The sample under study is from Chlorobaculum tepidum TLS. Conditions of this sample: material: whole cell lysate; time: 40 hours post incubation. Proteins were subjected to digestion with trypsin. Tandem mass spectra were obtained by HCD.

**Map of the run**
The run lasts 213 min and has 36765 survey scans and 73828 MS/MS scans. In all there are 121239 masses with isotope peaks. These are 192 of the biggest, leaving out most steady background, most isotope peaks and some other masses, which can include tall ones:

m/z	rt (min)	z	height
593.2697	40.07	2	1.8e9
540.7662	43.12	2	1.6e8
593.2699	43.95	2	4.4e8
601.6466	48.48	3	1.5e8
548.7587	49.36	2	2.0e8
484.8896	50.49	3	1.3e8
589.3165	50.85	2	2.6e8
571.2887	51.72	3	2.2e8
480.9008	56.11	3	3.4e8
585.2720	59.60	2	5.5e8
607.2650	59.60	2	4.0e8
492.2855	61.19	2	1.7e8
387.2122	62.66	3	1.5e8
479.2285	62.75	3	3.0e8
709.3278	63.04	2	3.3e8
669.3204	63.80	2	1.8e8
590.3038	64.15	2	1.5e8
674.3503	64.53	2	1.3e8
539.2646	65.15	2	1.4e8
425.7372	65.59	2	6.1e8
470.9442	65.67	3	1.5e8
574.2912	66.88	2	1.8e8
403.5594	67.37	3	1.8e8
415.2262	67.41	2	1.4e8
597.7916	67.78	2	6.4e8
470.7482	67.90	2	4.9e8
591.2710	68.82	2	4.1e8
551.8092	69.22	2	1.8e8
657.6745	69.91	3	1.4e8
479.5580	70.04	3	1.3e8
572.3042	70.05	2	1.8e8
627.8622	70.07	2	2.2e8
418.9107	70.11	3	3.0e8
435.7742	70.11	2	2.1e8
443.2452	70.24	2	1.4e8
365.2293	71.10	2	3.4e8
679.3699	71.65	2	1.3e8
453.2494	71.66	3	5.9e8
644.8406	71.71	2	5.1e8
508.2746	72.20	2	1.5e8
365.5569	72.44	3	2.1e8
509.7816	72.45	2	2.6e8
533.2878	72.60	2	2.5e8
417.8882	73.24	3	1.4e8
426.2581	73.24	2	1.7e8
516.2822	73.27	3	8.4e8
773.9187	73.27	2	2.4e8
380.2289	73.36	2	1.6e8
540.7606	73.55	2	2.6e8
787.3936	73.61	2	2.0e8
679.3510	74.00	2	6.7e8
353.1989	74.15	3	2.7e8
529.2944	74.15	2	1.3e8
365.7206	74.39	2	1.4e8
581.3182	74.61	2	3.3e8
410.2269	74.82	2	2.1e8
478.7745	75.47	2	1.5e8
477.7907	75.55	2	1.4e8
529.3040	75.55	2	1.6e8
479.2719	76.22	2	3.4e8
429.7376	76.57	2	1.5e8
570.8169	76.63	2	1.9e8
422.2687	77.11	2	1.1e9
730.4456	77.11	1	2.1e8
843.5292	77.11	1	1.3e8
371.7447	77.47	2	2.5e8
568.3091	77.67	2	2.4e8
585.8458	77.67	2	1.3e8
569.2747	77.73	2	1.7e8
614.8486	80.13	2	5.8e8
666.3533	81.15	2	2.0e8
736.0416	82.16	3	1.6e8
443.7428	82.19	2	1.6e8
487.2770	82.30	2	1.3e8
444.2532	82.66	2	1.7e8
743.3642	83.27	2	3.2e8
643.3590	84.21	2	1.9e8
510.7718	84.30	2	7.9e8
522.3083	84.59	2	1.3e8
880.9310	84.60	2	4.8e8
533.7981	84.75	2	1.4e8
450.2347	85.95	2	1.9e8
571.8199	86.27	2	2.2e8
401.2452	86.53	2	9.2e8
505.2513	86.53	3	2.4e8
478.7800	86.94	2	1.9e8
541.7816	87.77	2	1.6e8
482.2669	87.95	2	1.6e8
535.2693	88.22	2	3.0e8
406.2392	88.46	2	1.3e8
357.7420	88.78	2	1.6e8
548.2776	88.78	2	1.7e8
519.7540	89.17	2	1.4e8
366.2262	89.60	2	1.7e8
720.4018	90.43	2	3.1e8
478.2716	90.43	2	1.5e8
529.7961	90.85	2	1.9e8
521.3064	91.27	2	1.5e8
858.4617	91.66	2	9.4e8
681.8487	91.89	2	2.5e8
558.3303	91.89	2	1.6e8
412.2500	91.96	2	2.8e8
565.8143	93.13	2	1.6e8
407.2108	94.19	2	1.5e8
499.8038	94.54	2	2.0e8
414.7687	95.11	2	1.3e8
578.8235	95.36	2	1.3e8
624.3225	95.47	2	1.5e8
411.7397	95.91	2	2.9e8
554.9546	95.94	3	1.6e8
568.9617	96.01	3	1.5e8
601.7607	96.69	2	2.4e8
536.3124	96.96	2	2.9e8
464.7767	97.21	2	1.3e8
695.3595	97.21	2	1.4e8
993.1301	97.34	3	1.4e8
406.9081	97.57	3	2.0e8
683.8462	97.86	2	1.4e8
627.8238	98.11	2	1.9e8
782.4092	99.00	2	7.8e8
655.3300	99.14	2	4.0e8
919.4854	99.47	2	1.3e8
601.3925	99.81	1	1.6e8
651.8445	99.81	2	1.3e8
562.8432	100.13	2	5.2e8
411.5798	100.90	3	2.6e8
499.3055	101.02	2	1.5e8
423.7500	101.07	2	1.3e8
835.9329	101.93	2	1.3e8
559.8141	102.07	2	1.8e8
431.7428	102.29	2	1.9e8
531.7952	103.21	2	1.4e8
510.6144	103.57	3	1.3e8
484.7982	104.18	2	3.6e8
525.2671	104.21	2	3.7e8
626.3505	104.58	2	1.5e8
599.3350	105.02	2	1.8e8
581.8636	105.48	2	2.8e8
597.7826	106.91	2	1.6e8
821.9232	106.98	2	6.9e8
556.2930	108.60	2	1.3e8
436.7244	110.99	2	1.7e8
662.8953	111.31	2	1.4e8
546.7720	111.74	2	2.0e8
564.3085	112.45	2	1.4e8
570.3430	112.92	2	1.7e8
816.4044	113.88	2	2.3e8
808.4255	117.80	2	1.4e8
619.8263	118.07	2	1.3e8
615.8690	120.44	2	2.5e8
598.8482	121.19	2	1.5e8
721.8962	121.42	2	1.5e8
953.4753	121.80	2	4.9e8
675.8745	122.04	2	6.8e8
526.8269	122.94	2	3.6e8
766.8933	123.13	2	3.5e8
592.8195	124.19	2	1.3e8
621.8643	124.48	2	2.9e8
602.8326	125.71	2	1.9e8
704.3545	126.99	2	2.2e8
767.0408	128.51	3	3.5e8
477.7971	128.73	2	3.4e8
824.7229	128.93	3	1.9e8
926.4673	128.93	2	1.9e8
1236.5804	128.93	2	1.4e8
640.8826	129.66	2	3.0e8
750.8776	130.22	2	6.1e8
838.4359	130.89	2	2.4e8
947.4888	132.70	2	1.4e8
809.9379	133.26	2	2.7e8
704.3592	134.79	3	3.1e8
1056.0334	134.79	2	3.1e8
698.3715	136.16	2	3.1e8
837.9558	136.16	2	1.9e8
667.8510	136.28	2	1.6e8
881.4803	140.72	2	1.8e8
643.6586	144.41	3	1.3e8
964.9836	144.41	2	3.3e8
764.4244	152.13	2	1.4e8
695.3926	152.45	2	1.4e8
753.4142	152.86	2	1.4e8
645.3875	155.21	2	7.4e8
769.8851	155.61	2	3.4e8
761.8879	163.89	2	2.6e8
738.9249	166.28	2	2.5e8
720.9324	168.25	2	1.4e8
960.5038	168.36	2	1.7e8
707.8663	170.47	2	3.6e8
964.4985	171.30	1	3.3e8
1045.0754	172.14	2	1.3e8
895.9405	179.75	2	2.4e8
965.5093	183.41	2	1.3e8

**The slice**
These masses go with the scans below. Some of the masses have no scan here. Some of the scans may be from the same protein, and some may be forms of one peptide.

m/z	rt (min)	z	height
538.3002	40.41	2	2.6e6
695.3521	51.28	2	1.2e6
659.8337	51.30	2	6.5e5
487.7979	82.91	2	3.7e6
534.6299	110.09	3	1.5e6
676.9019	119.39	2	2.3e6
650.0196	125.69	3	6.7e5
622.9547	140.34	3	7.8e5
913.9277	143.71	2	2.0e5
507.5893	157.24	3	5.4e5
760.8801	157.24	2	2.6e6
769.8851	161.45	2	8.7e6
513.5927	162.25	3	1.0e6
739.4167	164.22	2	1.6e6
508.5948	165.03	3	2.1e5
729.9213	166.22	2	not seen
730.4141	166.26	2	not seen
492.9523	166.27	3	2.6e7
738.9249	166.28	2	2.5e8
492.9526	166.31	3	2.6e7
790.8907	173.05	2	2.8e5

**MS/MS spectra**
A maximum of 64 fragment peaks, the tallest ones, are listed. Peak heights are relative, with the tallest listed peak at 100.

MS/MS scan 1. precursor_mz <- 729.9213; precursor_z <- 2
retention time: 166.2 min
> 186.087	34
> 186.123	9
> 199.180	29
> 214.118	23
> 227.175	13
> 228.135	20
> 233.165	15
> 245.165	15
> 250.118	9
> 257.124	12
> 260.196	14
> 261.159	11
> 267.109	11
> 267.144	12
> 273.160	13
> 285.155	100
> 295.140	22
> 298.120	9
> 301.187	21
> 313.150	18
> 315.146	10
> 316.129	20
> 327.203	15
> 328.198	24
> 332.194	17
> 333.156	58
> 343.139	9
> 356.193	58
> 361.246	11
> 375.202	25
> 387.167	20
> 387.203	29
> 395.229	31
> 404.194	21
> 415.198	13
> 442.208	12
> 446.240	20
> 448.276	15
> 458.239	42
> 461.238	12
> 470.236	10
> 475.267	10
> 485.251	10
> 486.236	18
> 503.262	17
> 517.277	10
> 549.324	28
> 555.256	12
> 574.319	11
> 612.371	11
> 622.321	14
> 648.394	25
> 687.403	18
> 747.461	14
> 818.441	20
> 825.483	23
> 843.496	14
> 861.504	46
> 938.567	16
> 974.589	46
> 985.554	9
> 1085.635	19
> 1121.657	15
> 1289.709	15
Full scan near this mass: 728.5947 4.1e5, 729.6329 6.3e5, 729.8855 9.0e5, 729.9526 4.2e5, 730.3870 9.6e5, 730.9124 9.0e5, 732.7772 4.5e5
Peak identities: nothing assigned
Plausible peptides: none found

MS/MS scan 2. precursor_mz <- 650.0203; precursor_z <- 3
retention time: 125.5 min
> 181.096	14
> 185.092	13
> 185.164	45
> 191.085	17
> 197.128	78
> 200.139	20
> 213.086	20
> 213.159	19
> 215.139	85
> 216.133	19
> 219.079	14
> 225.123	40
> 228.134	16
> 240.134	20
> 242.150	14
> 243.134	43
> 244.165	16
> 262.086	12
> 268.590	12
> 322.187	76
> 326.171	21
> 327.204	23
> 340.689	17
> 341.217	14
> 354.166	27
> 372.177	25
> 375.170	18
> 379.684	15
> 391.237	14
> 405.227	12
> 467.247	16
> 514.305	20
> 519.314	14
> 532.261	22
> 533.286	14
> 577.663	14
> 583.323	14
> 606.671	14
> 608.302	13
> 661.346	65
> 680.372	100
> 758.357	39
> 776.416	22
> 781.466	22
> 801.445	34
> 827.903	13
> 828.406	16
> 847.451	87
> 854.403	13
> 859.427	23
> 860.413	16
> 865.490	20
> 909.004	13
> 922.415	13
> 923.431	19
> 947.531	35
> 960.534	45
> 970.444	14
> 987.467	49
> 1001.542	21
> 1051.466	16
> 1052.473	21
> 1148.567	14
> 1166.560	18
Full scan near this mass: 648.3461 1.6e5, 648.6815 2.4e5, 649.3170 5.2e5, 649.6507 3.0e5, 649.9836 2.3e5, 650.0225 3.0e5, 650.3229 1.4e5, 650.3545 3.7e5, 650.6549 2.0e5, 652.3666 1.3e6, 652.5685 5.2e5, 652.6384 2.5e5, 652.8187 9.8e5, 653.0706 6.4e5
Peak identities: 519.31: y5+; 776.42: y7+; 847.45: y8+; 960.53: y9+; 801.45: y15++; 865.49: y16++; 909.00: y17++; 219.08: b2+; 860.41: b8+; 191.09: a2+
Plausible peptides:
1. MSKAELAEKIAEQTGLTK | 90%

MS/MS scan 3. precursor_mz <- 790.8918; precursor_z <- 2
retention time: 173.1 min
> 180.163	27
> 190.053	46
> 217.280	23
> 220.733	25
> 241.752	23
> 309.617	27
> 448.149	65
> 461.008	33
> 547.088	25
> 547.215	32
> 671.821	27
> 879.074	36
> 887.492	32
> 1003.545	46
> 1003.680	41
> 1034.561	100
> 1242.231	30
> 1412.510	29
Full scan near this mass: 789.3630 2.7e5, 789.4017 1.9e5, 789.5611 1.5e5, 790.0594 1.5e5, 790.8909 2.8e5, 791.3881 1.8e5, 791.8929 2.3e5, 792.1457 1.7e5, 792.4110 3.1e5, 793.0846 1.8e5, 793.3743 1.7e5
Peak identities: 887.49: y9+; 1034.56: y10+; 190.05: b1+; 448.15: b5+; 547.22: b6+
Plausible peptides:
1. [Acetyl]-M[Oxidation]SGGGVFTDILAAAGR | 90%

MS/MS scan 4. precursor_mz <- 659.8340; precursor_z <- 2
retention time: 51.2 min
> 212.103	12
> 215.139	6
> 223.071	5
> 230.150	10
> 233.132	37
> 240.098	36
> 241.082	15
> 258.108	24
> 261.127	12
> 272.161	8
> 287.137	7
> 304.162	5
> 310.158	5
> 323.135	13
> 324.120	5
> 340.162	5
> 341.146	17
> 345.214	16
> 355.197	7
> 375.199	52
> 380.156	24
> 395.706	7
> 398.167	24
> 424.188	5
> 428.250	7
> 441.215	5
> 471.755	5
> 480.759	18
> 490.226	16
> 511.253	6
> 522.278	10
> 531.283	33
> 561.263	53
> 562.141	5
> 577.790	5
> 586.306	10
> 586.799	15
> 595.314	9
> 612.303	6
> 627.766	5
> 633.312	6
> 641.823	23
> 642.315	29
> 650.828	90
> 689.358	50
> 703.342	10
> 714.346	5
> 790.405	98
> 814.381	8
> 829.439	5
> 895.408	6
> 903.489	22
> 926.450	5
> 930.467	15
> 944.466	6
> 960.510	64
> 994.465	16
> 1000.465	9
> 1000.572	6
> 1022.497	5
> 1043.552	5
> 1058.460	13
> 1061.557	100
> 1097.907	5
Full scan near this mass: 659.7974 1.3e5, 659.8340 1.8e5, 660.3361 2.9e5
Peak identities: 304.16: y2+; 375.20: y3+; 490.23: y4+; 561.26: y5+; 689.36: y6+; 790.41: y7+; 395.71: y7++; 903.49: y8+; 960.51: y9+; 480.76: y9++; 1061.56: y10+; 531.28: y10++; 595.31: y11++; 258.11: b2+; 829.44: b8+; 944.47: b9+; 287.14: y2-NH3+; 471.76: y9-H2O++; 1043.55: y10-H2O+; 522.28: y10-H2O++; 586.31: y11-H2O++; 586.80: y11-NH3++; 240.10: b2-H2O+; 241.08: b2-NH3+; 341.15: b3-H2O+; 398.17: b4-H2O+; 511.25: b5-H2O+; 612.30: b6-H2O+; 926.45: b9-H2O+; 650.83: prec-H2O++; 215.14: LT internal; 230.15: TK internal; 272.16: TGL internal
Plausible peptides:
1. EQTGLTKADAER | 99%

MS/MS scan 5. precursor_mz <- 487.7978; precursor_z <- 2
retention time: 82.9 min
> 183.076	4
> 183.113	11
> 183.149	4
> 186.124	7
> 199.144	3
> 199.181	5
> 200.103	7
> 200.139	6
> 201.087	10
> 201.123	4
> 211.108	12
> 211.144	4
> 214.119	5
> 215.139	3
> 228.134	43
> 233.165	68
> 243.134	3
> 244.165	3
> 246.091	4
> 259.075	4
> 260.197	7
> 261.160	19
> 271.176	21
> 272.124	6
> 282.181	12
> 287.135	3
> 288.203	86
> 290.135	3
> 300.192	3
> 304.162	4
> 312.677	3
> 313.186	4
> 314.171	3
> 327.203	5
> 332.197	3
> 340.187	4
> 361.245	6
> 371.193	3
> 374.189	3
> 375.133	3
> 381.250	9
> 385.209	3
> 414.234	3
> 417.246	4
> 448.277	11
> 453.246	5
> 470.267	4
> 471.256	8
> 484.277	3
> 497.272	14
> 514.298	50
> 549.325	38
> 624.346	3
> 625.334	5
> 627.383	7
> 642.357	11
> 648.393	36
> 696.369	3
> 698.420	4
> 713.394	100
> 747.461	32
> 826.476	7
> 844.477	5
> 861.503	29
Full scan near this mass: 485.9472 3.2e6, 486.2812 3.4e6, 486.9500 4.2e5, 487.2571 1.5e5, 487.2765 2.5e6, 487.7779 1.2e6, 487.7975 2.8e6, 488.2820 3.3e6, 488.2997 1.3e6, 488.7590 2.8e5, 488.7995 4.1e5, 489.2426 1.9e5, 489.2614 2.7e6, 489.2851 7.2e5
Peak identities: 260.20: y2+; 361.25: y3+; 448.28: y4+; 549.33: y5+; 648.39: y6+; 747.46: y7+; 861.50: y8+; 228.13: b2+; 327.20: b3+; 844.48: y8-NH3+; 211.11: b2-NH3+; 200.14: a2+; 272.12: TST-H2O internal; 282.18: VVT-H2O internal; 290.14: TST internal; 300.19: VVT internal; 313.19: NVV internal; 414.23: NVVT internal
Plausible peptides:
1. INVVTSTLK | 99%

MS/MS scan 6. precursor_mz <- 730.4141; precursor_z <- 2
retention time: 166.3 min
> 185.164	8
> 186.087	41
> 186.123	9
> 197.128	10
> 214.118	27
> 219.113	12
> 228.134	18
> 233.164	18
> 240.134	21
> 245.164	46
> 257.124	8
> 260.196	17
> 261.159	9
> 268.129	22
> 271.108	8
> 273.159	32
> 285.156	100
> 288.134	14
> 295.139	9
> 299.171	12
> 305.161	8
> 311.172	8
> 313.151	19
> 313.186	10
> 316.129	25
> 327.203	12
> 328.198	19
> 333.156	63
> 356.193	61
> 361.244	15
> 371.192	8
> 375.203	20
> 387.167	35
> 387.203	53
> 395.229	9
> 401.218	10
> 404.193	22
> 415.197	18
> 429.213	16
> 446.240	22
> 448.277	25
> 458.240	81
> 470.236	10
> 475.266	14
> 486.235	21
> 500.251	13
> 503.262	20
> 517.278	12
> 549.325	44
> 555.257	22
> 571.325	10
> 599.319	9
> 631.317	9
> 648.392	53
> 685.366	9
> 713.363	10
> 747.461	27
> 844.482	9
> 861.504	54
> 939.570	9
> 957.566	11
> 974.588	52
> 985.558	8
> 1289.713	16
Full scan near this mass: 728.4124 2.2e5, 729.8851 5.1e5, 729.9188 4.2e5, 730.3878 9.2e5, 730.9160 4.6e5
Peak identities: nothing assigned
Plausible peptides: unassigned

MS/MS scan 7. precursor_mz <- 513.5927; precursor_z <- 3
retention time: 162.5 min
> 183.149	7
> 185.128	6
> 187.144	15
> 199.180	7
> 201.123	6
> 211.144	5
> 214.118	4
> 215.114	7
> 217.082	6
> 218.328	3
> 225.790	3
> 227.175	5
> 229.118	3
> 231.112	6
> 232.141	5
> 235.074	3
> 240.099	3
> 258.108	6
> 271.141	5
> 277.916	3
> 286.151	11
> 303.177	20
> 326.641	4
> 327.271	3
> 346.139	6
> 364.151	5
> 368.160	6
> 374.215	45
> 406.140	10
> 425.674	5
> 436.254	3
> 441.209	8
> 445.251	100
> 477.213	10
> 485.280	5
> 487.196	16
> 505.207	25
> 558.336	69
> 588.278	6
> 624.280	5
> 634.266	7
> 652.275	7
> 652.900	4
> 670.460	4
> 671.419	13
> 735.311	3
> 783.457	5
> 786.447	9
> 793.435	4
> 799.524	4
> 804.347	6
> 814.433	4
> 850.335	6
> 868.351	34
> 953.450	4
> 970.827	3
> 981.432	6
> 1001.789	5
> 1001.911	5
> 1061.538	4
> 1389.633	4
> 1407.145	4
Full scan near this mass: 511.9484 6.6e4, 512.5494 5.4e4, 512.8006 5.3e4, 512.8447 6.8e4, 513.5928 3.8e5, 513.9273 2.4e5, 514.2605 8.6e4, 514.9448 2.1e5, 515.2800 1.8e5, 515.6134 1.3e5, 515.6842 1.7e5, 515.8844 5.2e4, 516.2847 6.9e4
Peak identities: 232.14: y2+; 303.18: y3+; 374.22: y4+; 445.25: y5+; 558.34: y6+; 671.42: y7+; 786.45: y8+; 235.07: b2+; 406.14: b5+; 505.21: b6+; 652.28: b7+; 868.35: b9+; 981.43: b10+; 215.11: y2-NH3+; 286.15: y3-NH3+; 441.21: b6-CH4SO+; 487.20: b6-H2O+; 588.28: b7-CH4SO+; 634.27: b7-H2O+; 735.31: b8-H2O+; 804.35: b9-CH4SO+; 850.34: b9-H2O+; 477.21: a6+; 624.28: a7+; 185.13: LA internal; 199.18: IL-CO internal; 201.12: DI-CO internal; 214.12: GGV internal; 217.08: TD internal; 227.18: IL internal; 229.12: DI internal; 271.14: GGGV internal; 346.14: FTD-H2O internal; 364.15: FTD internal
Plausible peptides:
1. M[Oxidation]SGGGVFTDILAAAGR | 99%

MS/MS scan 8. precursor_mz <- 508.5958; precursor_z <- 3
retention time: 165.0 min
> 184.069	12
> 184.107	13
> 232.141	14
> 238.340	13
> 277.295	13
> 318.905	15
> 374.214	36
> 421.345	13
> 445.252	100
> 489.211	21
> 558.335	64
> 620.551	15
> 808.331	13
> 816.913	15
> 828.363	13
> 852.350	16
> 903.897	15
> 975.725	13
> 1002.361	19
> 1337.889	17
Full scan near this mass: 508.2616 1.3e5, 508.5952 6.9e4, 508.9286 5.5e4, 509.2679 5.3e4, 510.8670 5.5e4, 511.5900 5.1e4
Peak identities: 232.14: y2+; 374.21: y4+; 445.25: y5+; 558.34: y6+; 489.21: b6+; 852.35: b9+
Plausible peptides:
1. MSGGGVFTDILAAAGR selected as M+1 | 90%

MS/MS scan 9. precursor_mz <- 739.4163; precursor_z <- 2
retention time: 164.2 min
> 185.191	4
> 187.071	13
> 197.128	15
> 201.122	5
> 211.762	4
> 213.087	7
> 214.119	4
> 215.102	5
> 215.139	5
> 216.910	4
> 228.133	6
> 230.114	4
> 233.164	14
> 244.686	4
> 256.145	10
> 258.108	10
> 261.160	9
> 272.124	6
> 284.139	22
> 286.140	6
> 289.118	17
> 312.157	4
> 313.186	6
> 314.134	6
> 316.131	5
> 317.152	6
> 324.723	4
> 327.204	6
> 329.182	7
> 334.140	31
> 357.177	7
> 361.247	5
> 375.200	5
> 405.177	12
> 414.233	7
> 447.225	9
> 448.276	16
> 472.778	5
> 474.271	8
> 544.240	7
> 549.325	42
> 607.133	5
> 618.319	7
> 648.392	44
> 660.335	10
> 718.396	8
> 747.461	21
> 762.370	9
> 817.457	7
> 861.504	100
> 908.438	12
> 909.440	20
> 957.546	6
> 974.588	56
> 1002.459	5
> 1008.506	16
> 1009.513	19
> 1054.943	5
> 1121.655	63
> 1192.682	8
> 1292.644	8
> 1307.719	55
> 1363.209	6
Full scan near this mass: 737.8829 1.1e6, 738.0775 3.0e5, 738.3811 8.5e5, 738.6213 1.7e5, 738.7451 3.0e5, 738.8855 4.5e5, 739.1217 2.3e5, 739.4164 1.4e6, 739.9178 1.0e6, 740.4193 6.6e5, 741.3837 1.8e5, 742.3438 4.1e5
Relative to scan 5, this peptide measures about 503.24 Da heavier. Recurring here: that scan's y3+, y4+, y5+, y6+, y7+ and y8+.
Peak identities: 361.25: y3+; 448.28: y4+; 549.33: y5+; 648.39: y6+; 747.46: y7+; 861.50: y8+; 974.59: y9+; 1121.66: y10+; 1192.68: y11+; 1307.72: y12+; 286.14: b3+; 357.18: b4+; 329.18: a4+; 187.07: N[Deamidated]A internal; 197.13: TL-H2O internal; 201.12: VT internal; 214.12: NV internal; 215.10: VN[Deamidated] internal; 215.14: TL internal; 228.13: IN internal; 233.16: FI-CO internal; 261.16: FI internal; 313.19: NVV internal; 327.20: INV internal; 334.14: N[Deamidated]AF internal; 375.20: FIN internal; 414.23: NVVT internal; 447.23: N[Deamidated]AFI internal; 474.27: FINV internal
Plausible peptides:
1. AVN[Deamidated]AFINVVTSTLK | 99%

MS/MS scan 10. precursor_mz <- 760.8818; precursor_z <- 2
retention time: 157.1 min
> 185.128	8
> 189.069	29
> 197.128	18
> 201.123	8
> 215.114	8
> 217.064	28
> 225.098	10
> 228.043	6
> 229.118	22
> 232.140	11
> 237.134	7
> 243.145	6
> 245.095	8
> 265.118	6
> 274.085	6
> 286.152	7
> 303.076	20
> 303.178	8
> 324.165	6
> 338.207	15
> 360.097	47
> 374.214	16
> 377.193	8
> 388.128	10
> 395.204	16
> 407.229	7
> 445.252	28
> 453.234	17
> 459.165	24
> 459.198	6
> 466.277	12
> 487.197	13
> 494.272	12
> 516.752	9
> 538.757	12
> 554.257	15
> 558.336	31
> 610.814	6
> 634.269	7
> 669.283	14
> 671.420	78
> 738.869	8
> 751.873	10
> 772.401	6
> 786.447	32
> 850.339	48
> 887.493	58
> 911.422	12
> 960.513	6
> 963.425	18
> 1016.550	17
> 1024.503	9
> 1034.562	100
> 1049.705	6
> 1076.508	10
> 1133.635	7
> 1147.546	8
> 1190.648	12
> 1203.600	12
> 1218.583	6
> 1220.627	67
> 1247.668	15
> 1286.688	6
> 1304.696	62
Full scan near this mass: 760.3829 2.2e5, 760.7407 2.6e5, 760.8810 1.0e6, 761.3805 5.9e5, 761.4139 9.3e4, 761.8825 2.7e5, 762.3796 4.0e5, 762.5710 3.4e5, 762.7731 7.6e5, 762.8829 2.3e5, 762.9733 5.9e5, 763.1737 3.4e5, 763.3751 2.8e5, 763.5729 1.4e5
Against scan 7, this peptide measures about 18.01 Da lighter. Shared peaks include scan 7's y2+, y3+, y4+, y5+, y6+, y7+ and y8+. Shifted by that mass: that scan's b2+ to 217.06, b5+ to 388.13, b6+ to 487.20, b7+ to 634.27, b9+ to 850.34.
Peak identities: 232.14: y2+; 303.18: y3+; 374.21: y4+; 445.25: y5+; 558.34: y6+; 671.42: y7+; 786.45: y8+; 887.49: y9+; 1034.56: y10+; 1133.64: y11+; 1190.65: y12+; 1247.67: y13+; 1304.70: y14+; 217.06: b2+; 274.09: b3+; 388.13: b5+; 487.20: b6+; 634.27: b7+; 850.34: b9+; 963.43: b10+; 1076.51: b11+; 1147.55: b12+; 1218.58: b13+; 215.11: y2-NH3+; 286.15: y3-NH3+; 1016.55: y10-H2O+; 1286.69: y14-H2O+; 189.07: a2+; 751.87: prec-H2O++; 185.13: LA internal; 201.12: DI-CO internal; 229.12: DI internal
Plausible peptides:
1. M[Oxidation]S[Dehydrated]GGGVFTDILAAAGR | 90%

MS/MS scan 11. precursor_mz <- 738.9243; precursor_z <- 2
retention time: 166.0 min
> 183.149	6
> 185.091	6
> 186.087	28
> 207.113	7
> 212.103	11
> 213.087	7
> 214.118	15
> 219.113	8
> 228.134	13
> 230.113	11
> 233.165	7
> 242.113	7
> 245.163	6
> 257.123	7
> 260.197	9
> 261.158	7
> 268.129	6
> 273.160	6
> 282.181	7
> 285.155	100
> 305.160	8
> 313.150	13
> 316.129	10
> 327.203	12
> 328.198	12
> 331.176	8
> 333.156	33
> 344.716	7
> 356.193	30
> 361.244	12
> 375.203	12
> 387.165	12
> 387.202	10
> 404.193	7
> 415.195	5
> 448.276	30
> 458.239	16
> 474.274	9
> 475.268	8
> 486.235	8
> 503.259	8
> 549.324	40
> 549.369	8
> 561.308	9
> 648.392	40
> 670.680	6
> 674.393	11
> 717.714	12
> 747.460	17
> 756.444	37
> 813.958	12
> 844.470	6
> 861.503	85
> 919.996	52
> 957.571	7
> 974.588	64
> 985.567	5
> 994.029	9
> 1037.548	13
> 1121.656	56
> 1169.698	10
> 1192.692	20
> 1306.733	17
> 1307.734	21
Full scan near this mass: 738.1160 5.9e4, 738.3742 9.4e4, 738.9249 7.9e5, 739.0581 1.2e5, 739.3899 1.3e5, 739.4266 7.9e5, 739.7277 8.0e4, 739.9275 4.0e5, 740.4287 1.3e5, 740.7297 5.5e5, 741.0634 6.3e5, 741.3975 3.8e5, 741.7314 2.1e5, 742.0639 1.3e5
Relative to scan 9, the neutral mass is about 0.98 Da lighter. Shared peaks include that scan's y4+, y5+, y6+, y7+, y8+, y9+, y10+ and y11+. Moved by the same mass: that scan's b3+ to 285.16, b4+ to 356.19, y12+ to 1306.73.
Peak identities: 260.20: y2+; 361.24: y3+; 448.28: y4+; 549.32: y5+; 648.39: y6+; 747.46: y7+; 861.50: y8+; 974.59: y9+; 1121.66: y10+; 1192.69: y11+; 1306.73: y12+; 285.16: b3+; 356.19: b4+; 503.26: b5+; 844.47: y8-NH3+; 268.13: b3-NH3+; 486.24: b5-NH3+; 328.20: a4+; 475.27: a5+; 186.09: NA internal; 214.12: VN internal; 219.11: AF internal; 228.13: IN internal; 233.17: FI-CO internal; 261.16: FI internal; 327.20: INV internal; 333.16: NAF internal; 375.20: FIN internal; 474.27: FINV internal; 1307.73: y12+ 13C
Plausible peptides:
1. AVNAFINVVTSTLK | 99%
Probable co-eluting peptide: AASFPDDWRPIATLLSGNKR (3+, m/z 739.06): 230.11: b3+; 561.31: y5+; 674.39: y6+; 1169.70: y11+

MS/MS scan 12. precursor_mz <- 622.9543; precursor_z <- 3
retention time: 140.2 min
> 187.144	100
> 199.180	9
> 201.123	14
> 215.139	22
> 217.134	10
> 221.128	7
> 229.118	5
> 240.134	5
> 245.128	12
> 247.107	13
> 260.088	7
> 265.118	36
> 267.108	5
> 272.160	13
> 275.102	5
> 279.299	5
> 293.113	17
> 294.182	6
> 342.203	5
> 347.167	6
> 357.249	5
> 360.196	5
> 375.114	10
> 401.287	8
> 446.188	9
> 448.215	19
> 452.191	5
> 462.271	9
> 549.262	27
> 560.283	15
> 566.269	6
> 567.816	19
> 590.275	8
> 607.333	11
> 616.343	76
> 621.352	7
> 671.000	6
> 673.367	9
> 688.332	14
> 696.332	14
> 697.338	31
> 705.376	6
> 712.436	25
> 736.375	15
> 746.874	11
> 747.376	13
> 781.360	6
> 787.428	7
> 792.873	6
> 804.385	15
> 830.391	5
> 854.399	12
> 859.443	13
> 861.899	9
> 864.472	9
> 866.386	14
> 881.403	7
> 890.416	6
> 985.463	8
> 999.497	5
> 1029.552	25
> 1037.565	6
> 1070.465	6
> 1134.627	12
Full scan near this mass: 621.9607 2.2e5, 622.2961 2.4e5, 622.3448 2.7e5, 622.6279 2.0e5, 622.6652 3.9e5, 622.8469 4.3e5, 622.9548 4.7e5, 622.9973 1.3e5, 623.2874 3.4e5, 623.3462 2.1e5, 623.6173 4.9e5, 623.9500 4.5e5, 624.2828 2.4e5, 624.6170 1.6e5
Peak identities: nothing assigned
Plausible peptides: no reliable match

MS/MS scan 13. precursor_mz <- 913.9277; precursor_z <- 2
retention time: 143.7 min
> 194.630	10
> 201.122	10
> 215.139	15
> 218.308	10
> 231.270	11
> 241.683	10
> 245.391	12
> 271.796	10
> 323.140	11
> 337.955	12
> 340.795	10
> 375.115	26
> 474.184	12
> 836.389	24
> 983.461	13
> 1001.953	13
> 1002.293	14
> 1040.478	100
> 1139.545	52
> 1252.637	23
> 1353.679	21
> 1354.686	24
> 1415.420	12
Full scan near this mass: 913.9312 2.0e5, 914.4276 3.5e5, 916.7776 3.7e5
Peak identities: 836.39: y8+; 983.46: y9+; 1040.48: y10+; 1139.55: y11+; 1252.64: y12+; 1353.68: y13+; 375.12: b4+; 474.18: b5+; 201.12: VT internal; 215.14: TL internal; 1354.69: y13+ 13C
Plausible peptides:
1. SGDDVTLVGFGTFTTGD[Dehydrated]R | 10%
2. SGDDVTLVGFGT[Dehydrated]FTTGDR | 10%
3. SGDDVTLVGFGTFT[Dehydrated]TGDR | 10%
4. SGDDVTLVGFGTFTT[Dehydrated]GDR | 10%
The fragments leave the site open.

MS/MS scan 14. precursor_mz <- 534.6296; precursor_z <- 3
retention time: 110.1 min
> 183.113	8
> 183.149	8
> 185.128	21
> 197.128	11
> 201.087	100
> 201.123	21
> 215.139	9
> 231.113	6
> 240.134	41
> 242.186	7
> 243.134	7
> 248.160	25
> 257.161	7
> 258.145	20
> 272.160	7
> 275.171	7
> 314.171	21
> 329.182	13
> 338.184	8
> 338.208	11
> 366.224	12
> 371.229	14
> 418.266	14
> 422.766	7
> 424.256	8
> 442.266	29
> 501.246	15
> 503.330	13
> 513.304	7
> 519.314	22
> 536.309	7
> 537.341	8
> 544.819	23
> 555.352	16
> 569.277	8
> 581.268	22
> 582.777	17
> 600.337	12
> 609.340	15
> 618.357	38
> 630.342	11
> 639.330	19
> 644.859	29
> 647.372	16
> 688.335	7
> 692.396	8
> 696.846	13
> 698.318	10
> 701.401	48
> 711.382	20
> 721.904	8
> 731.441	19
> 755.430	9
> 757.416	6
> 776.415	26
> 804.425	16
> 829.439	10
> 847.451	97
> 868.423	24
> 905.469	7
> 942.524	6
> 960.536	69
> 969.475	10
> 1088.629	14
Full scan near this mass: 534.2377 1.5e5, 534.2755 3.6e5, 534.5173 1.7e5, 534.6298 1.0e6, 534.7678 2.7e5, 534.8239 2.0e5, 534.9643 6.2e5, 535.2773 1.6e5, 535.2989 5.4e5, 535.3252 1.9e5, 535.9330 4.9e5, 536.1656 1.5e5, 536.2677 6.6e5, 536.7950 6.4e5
Relative to scan 2, the neutral mass is about 346.17 Da lighter. Shared peaks include that scan's y5+, y7+, y8+ and y9+.
Peak identities: 248.16: y2+; 418.27: y4+; 519.31: y5+; 647.37: y6+; 776.42: y7+; 847.45: y8+; 960.54: y9+; 1088.63: y10+; 544.82: y10++; 609.34: y11++; 644.86: y12++; 701.40: y13++; 201.09: b2+; 314.17: b3+; 755.43: b7+; 201.12: y4-NH3++; 630.34: y6-NH3+; 829.44: y8-H2O+; 942.52: y9-H2O+; 536.31: y10-NH3++; 600.34: y11-H2O++; 692.40: y13-H2O++; 757.42: y14-NH3++; 185.13: LA internal; 197.13: LT-H2O internal; 215.14: LT internal; 240.13: EK-H2O internal; 242.19: KI internal; 243.13: EL internal; 258.15: EK internal; 272.16: TGL internal; 329.18: AEK internal; 371.23: EKI internal; 442.27: LAEK internal
Plausible peptides:
1. AELAEKIAEQTGLTK | 99%

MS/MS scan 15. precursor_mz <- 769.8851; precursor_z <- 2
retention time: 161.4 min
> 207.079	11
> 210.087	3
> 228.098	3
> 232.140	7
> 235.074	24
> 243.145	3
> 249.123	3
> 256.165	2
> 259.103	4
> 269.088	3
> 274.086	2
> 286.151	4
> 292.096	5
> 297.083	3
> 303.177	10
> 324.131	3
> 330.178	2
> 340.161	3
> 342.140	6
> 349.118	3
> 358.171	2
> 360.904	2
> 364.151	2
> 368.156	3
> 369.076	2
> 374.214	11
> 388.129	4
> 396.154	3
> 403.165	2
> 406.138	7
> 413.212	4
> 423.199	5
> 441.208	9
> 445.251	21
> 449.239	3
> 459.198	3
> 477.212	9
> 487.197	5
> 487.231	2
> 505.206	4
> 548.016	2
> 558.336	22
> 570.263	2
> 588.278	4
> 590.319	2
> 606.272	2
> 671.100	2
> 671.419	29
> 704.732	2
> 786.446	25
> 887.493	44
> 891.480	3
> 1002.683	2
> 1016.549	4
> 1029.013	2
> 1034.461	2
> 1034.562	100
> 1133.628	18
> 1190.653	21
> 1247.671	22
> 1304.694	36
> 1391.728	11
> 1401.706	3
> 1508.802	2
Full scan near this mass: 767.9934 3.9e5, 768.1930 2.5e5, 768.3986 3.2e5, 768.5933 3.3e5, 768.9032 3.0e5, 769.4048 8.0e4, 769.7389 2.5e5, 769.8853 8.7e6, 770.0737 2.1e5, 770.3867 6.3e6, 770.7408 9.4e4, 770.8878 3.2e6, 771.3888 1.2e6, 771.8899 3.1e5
The same neutral mass as scan 7, at another charge. Recurring here: scan 7's b6+, y2+, y3+, y4+, y5+, y6+, y7+ and y8+.
Peak identities: 232.14: y2+; 303.18: y3+; 374.21: y4+; 445.25: y5+; 558.34: y6+; 671.42: y7+; 786.45: y8+; 887.49: y9+; 1034.56: y10+; 1133.63: y11+; 1190.65: y12+; 1247.67: y13+; 1304.69: y14+; 1391.73: y15+; 235.07: b2+; 292.10: b3+; 349.12: b4+; 406.14: b5+; 505.21: b6+; 286.15: y3-NH3+; 1016.55: y10-H2O+; 228.10: b3-CH4SO+; 274.09: b3-H2O+; 342.14: b5-CH4SO+; 388.13: b5-H2O+; 441.21: b6-CH4SO+; 487.20: b6-H2O+; 588.28: b7-CH4SO+; 207.08: a2+; 477.21: a6+; 249.12: FT internal; 256.17: LAA internal; 259.10: SGGG internal; 364.15: FTD internal
Plausible peptides:
1. M[Oxidation]SGGGVFTDILAAAGR | 99%

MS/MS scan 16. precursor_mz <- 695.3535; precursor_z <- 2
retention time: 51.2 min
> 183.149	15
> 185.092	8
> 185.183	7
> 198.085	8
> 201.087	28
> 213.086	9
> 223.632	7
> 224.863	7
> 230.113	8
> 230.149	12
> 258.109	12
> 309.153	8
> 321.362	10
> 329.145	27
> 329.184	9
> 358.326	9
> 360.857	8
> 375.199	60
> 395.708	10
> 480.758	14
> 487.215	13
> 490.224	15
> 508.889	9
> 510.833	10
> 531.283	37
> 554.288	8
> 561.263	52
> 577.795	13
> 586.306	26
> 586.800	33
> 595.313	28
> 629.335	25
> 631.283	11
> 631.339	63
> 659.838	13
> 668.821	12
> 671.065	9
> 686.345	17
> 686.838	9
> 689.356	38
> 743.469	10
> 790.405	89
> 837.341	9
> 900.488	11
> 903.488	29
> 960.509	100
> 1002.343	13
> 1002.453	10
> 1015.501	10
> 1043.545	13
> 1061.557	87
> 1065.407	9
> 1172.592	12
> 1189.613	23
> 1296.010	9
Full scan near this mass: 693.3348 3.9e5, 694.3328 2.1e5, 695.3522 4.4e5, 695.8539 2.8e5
Relative to scan 4, the neutral mass is about 71.04 Da heavier. The two peak together, so the shorter may have broken off the longer in the ion source. The peaks in common include that scan's y7+, y7++, y8+, y9+, y9++, y10+, y10++ and y11++. Shifted by that mass: scan 4's b2+ to 329.15 (b3+ here), b9+ to 1015.50 (b10+ here).
Peak identities: 375.20: y3+; 490.22: y4+; 561.26: y5+; 689.36: y6+; 790.41: y7+; 395.71: y7++; 903.49: y8+; 960.51: y9+; 480.76: y9++; 1061.56: y10+; 531.28: y10++; 1189.61: y11+; 595.31: y11++; 659.84: y12++; 201.09: b2+; 329.15: b3+; 487.22: b5+; 1015.50: b10+; 1043.55: y10-H2O+; 1172.59: y11-NH3+; 586.31: y11-H2O++; 586.80: y11-NH3++; 686.35: prec-H2O++; 686.84: prec-NH3++; 230.11: QT internal; 230.15: TK internal; 258.11: EQ internal
Plausible peptides:
1. AEQTGLTKADAER | 99%

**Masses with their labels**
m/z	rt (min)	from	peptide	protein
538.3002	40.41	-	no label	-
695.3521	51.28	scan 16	AEQTGLTKADAER	hupB
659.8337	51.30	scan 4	EQTGLTKADAER	hupB
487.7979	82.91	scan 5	INVVTSTLK	hupB
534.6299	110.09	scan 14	AELAEKIAEQTGLTK	hupB
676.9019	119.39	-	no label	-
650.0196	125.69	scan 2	MSKAELAEKIAEQTGLTK	hupB
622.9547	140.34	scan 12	no label	-
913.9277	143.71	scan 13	SGDDVTLVGFGTFTTGD[Dehydrated]R (only a guess)	hupB, if the peptide is right
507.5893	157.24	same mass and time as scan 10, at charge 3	M[Oxidation]S[Dehydrated]GGGVFTDILAAAGR	csmA
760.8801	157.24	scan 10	M[Oxidation]S[Dehydrated]GGGVFTDILAAAGR	csmA
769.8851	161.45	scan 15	M[Oxidation]SGGGVFTDILAAAGR	csmA
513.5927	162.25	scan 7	M[Oxidation]SGGGVFTDILAAAGR	csmA
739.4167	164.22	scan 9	AVN[Deamidated]AFINVVTSTLK	hupB
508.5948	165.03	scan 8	MSGGGVFTDILAAAGR selected as M+1	csmA
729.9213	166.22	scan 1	no label	-
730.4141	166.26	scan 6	no label	-
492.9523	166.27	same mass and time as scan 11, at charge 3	AVNAFINVVTSTLK	hupB
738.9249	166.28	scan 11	AVNAFINVVTSTLK	hupB
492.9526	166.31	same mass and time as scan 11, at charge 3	AVNAFINVVTSTLK	hupB
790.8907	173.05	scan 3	[Acetyl]-M[Oxidation]SGGGVFTDILAAAGR	csmA

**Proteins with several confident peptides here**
- Scans 2, 4, 5, 9, 11, 14 and 16: 6 peptides of DNA-binding protein HU-beta (hupB, Q8KG10). These scans cover residues 1-37 of its 91 residues. Scan 13 may belong here too.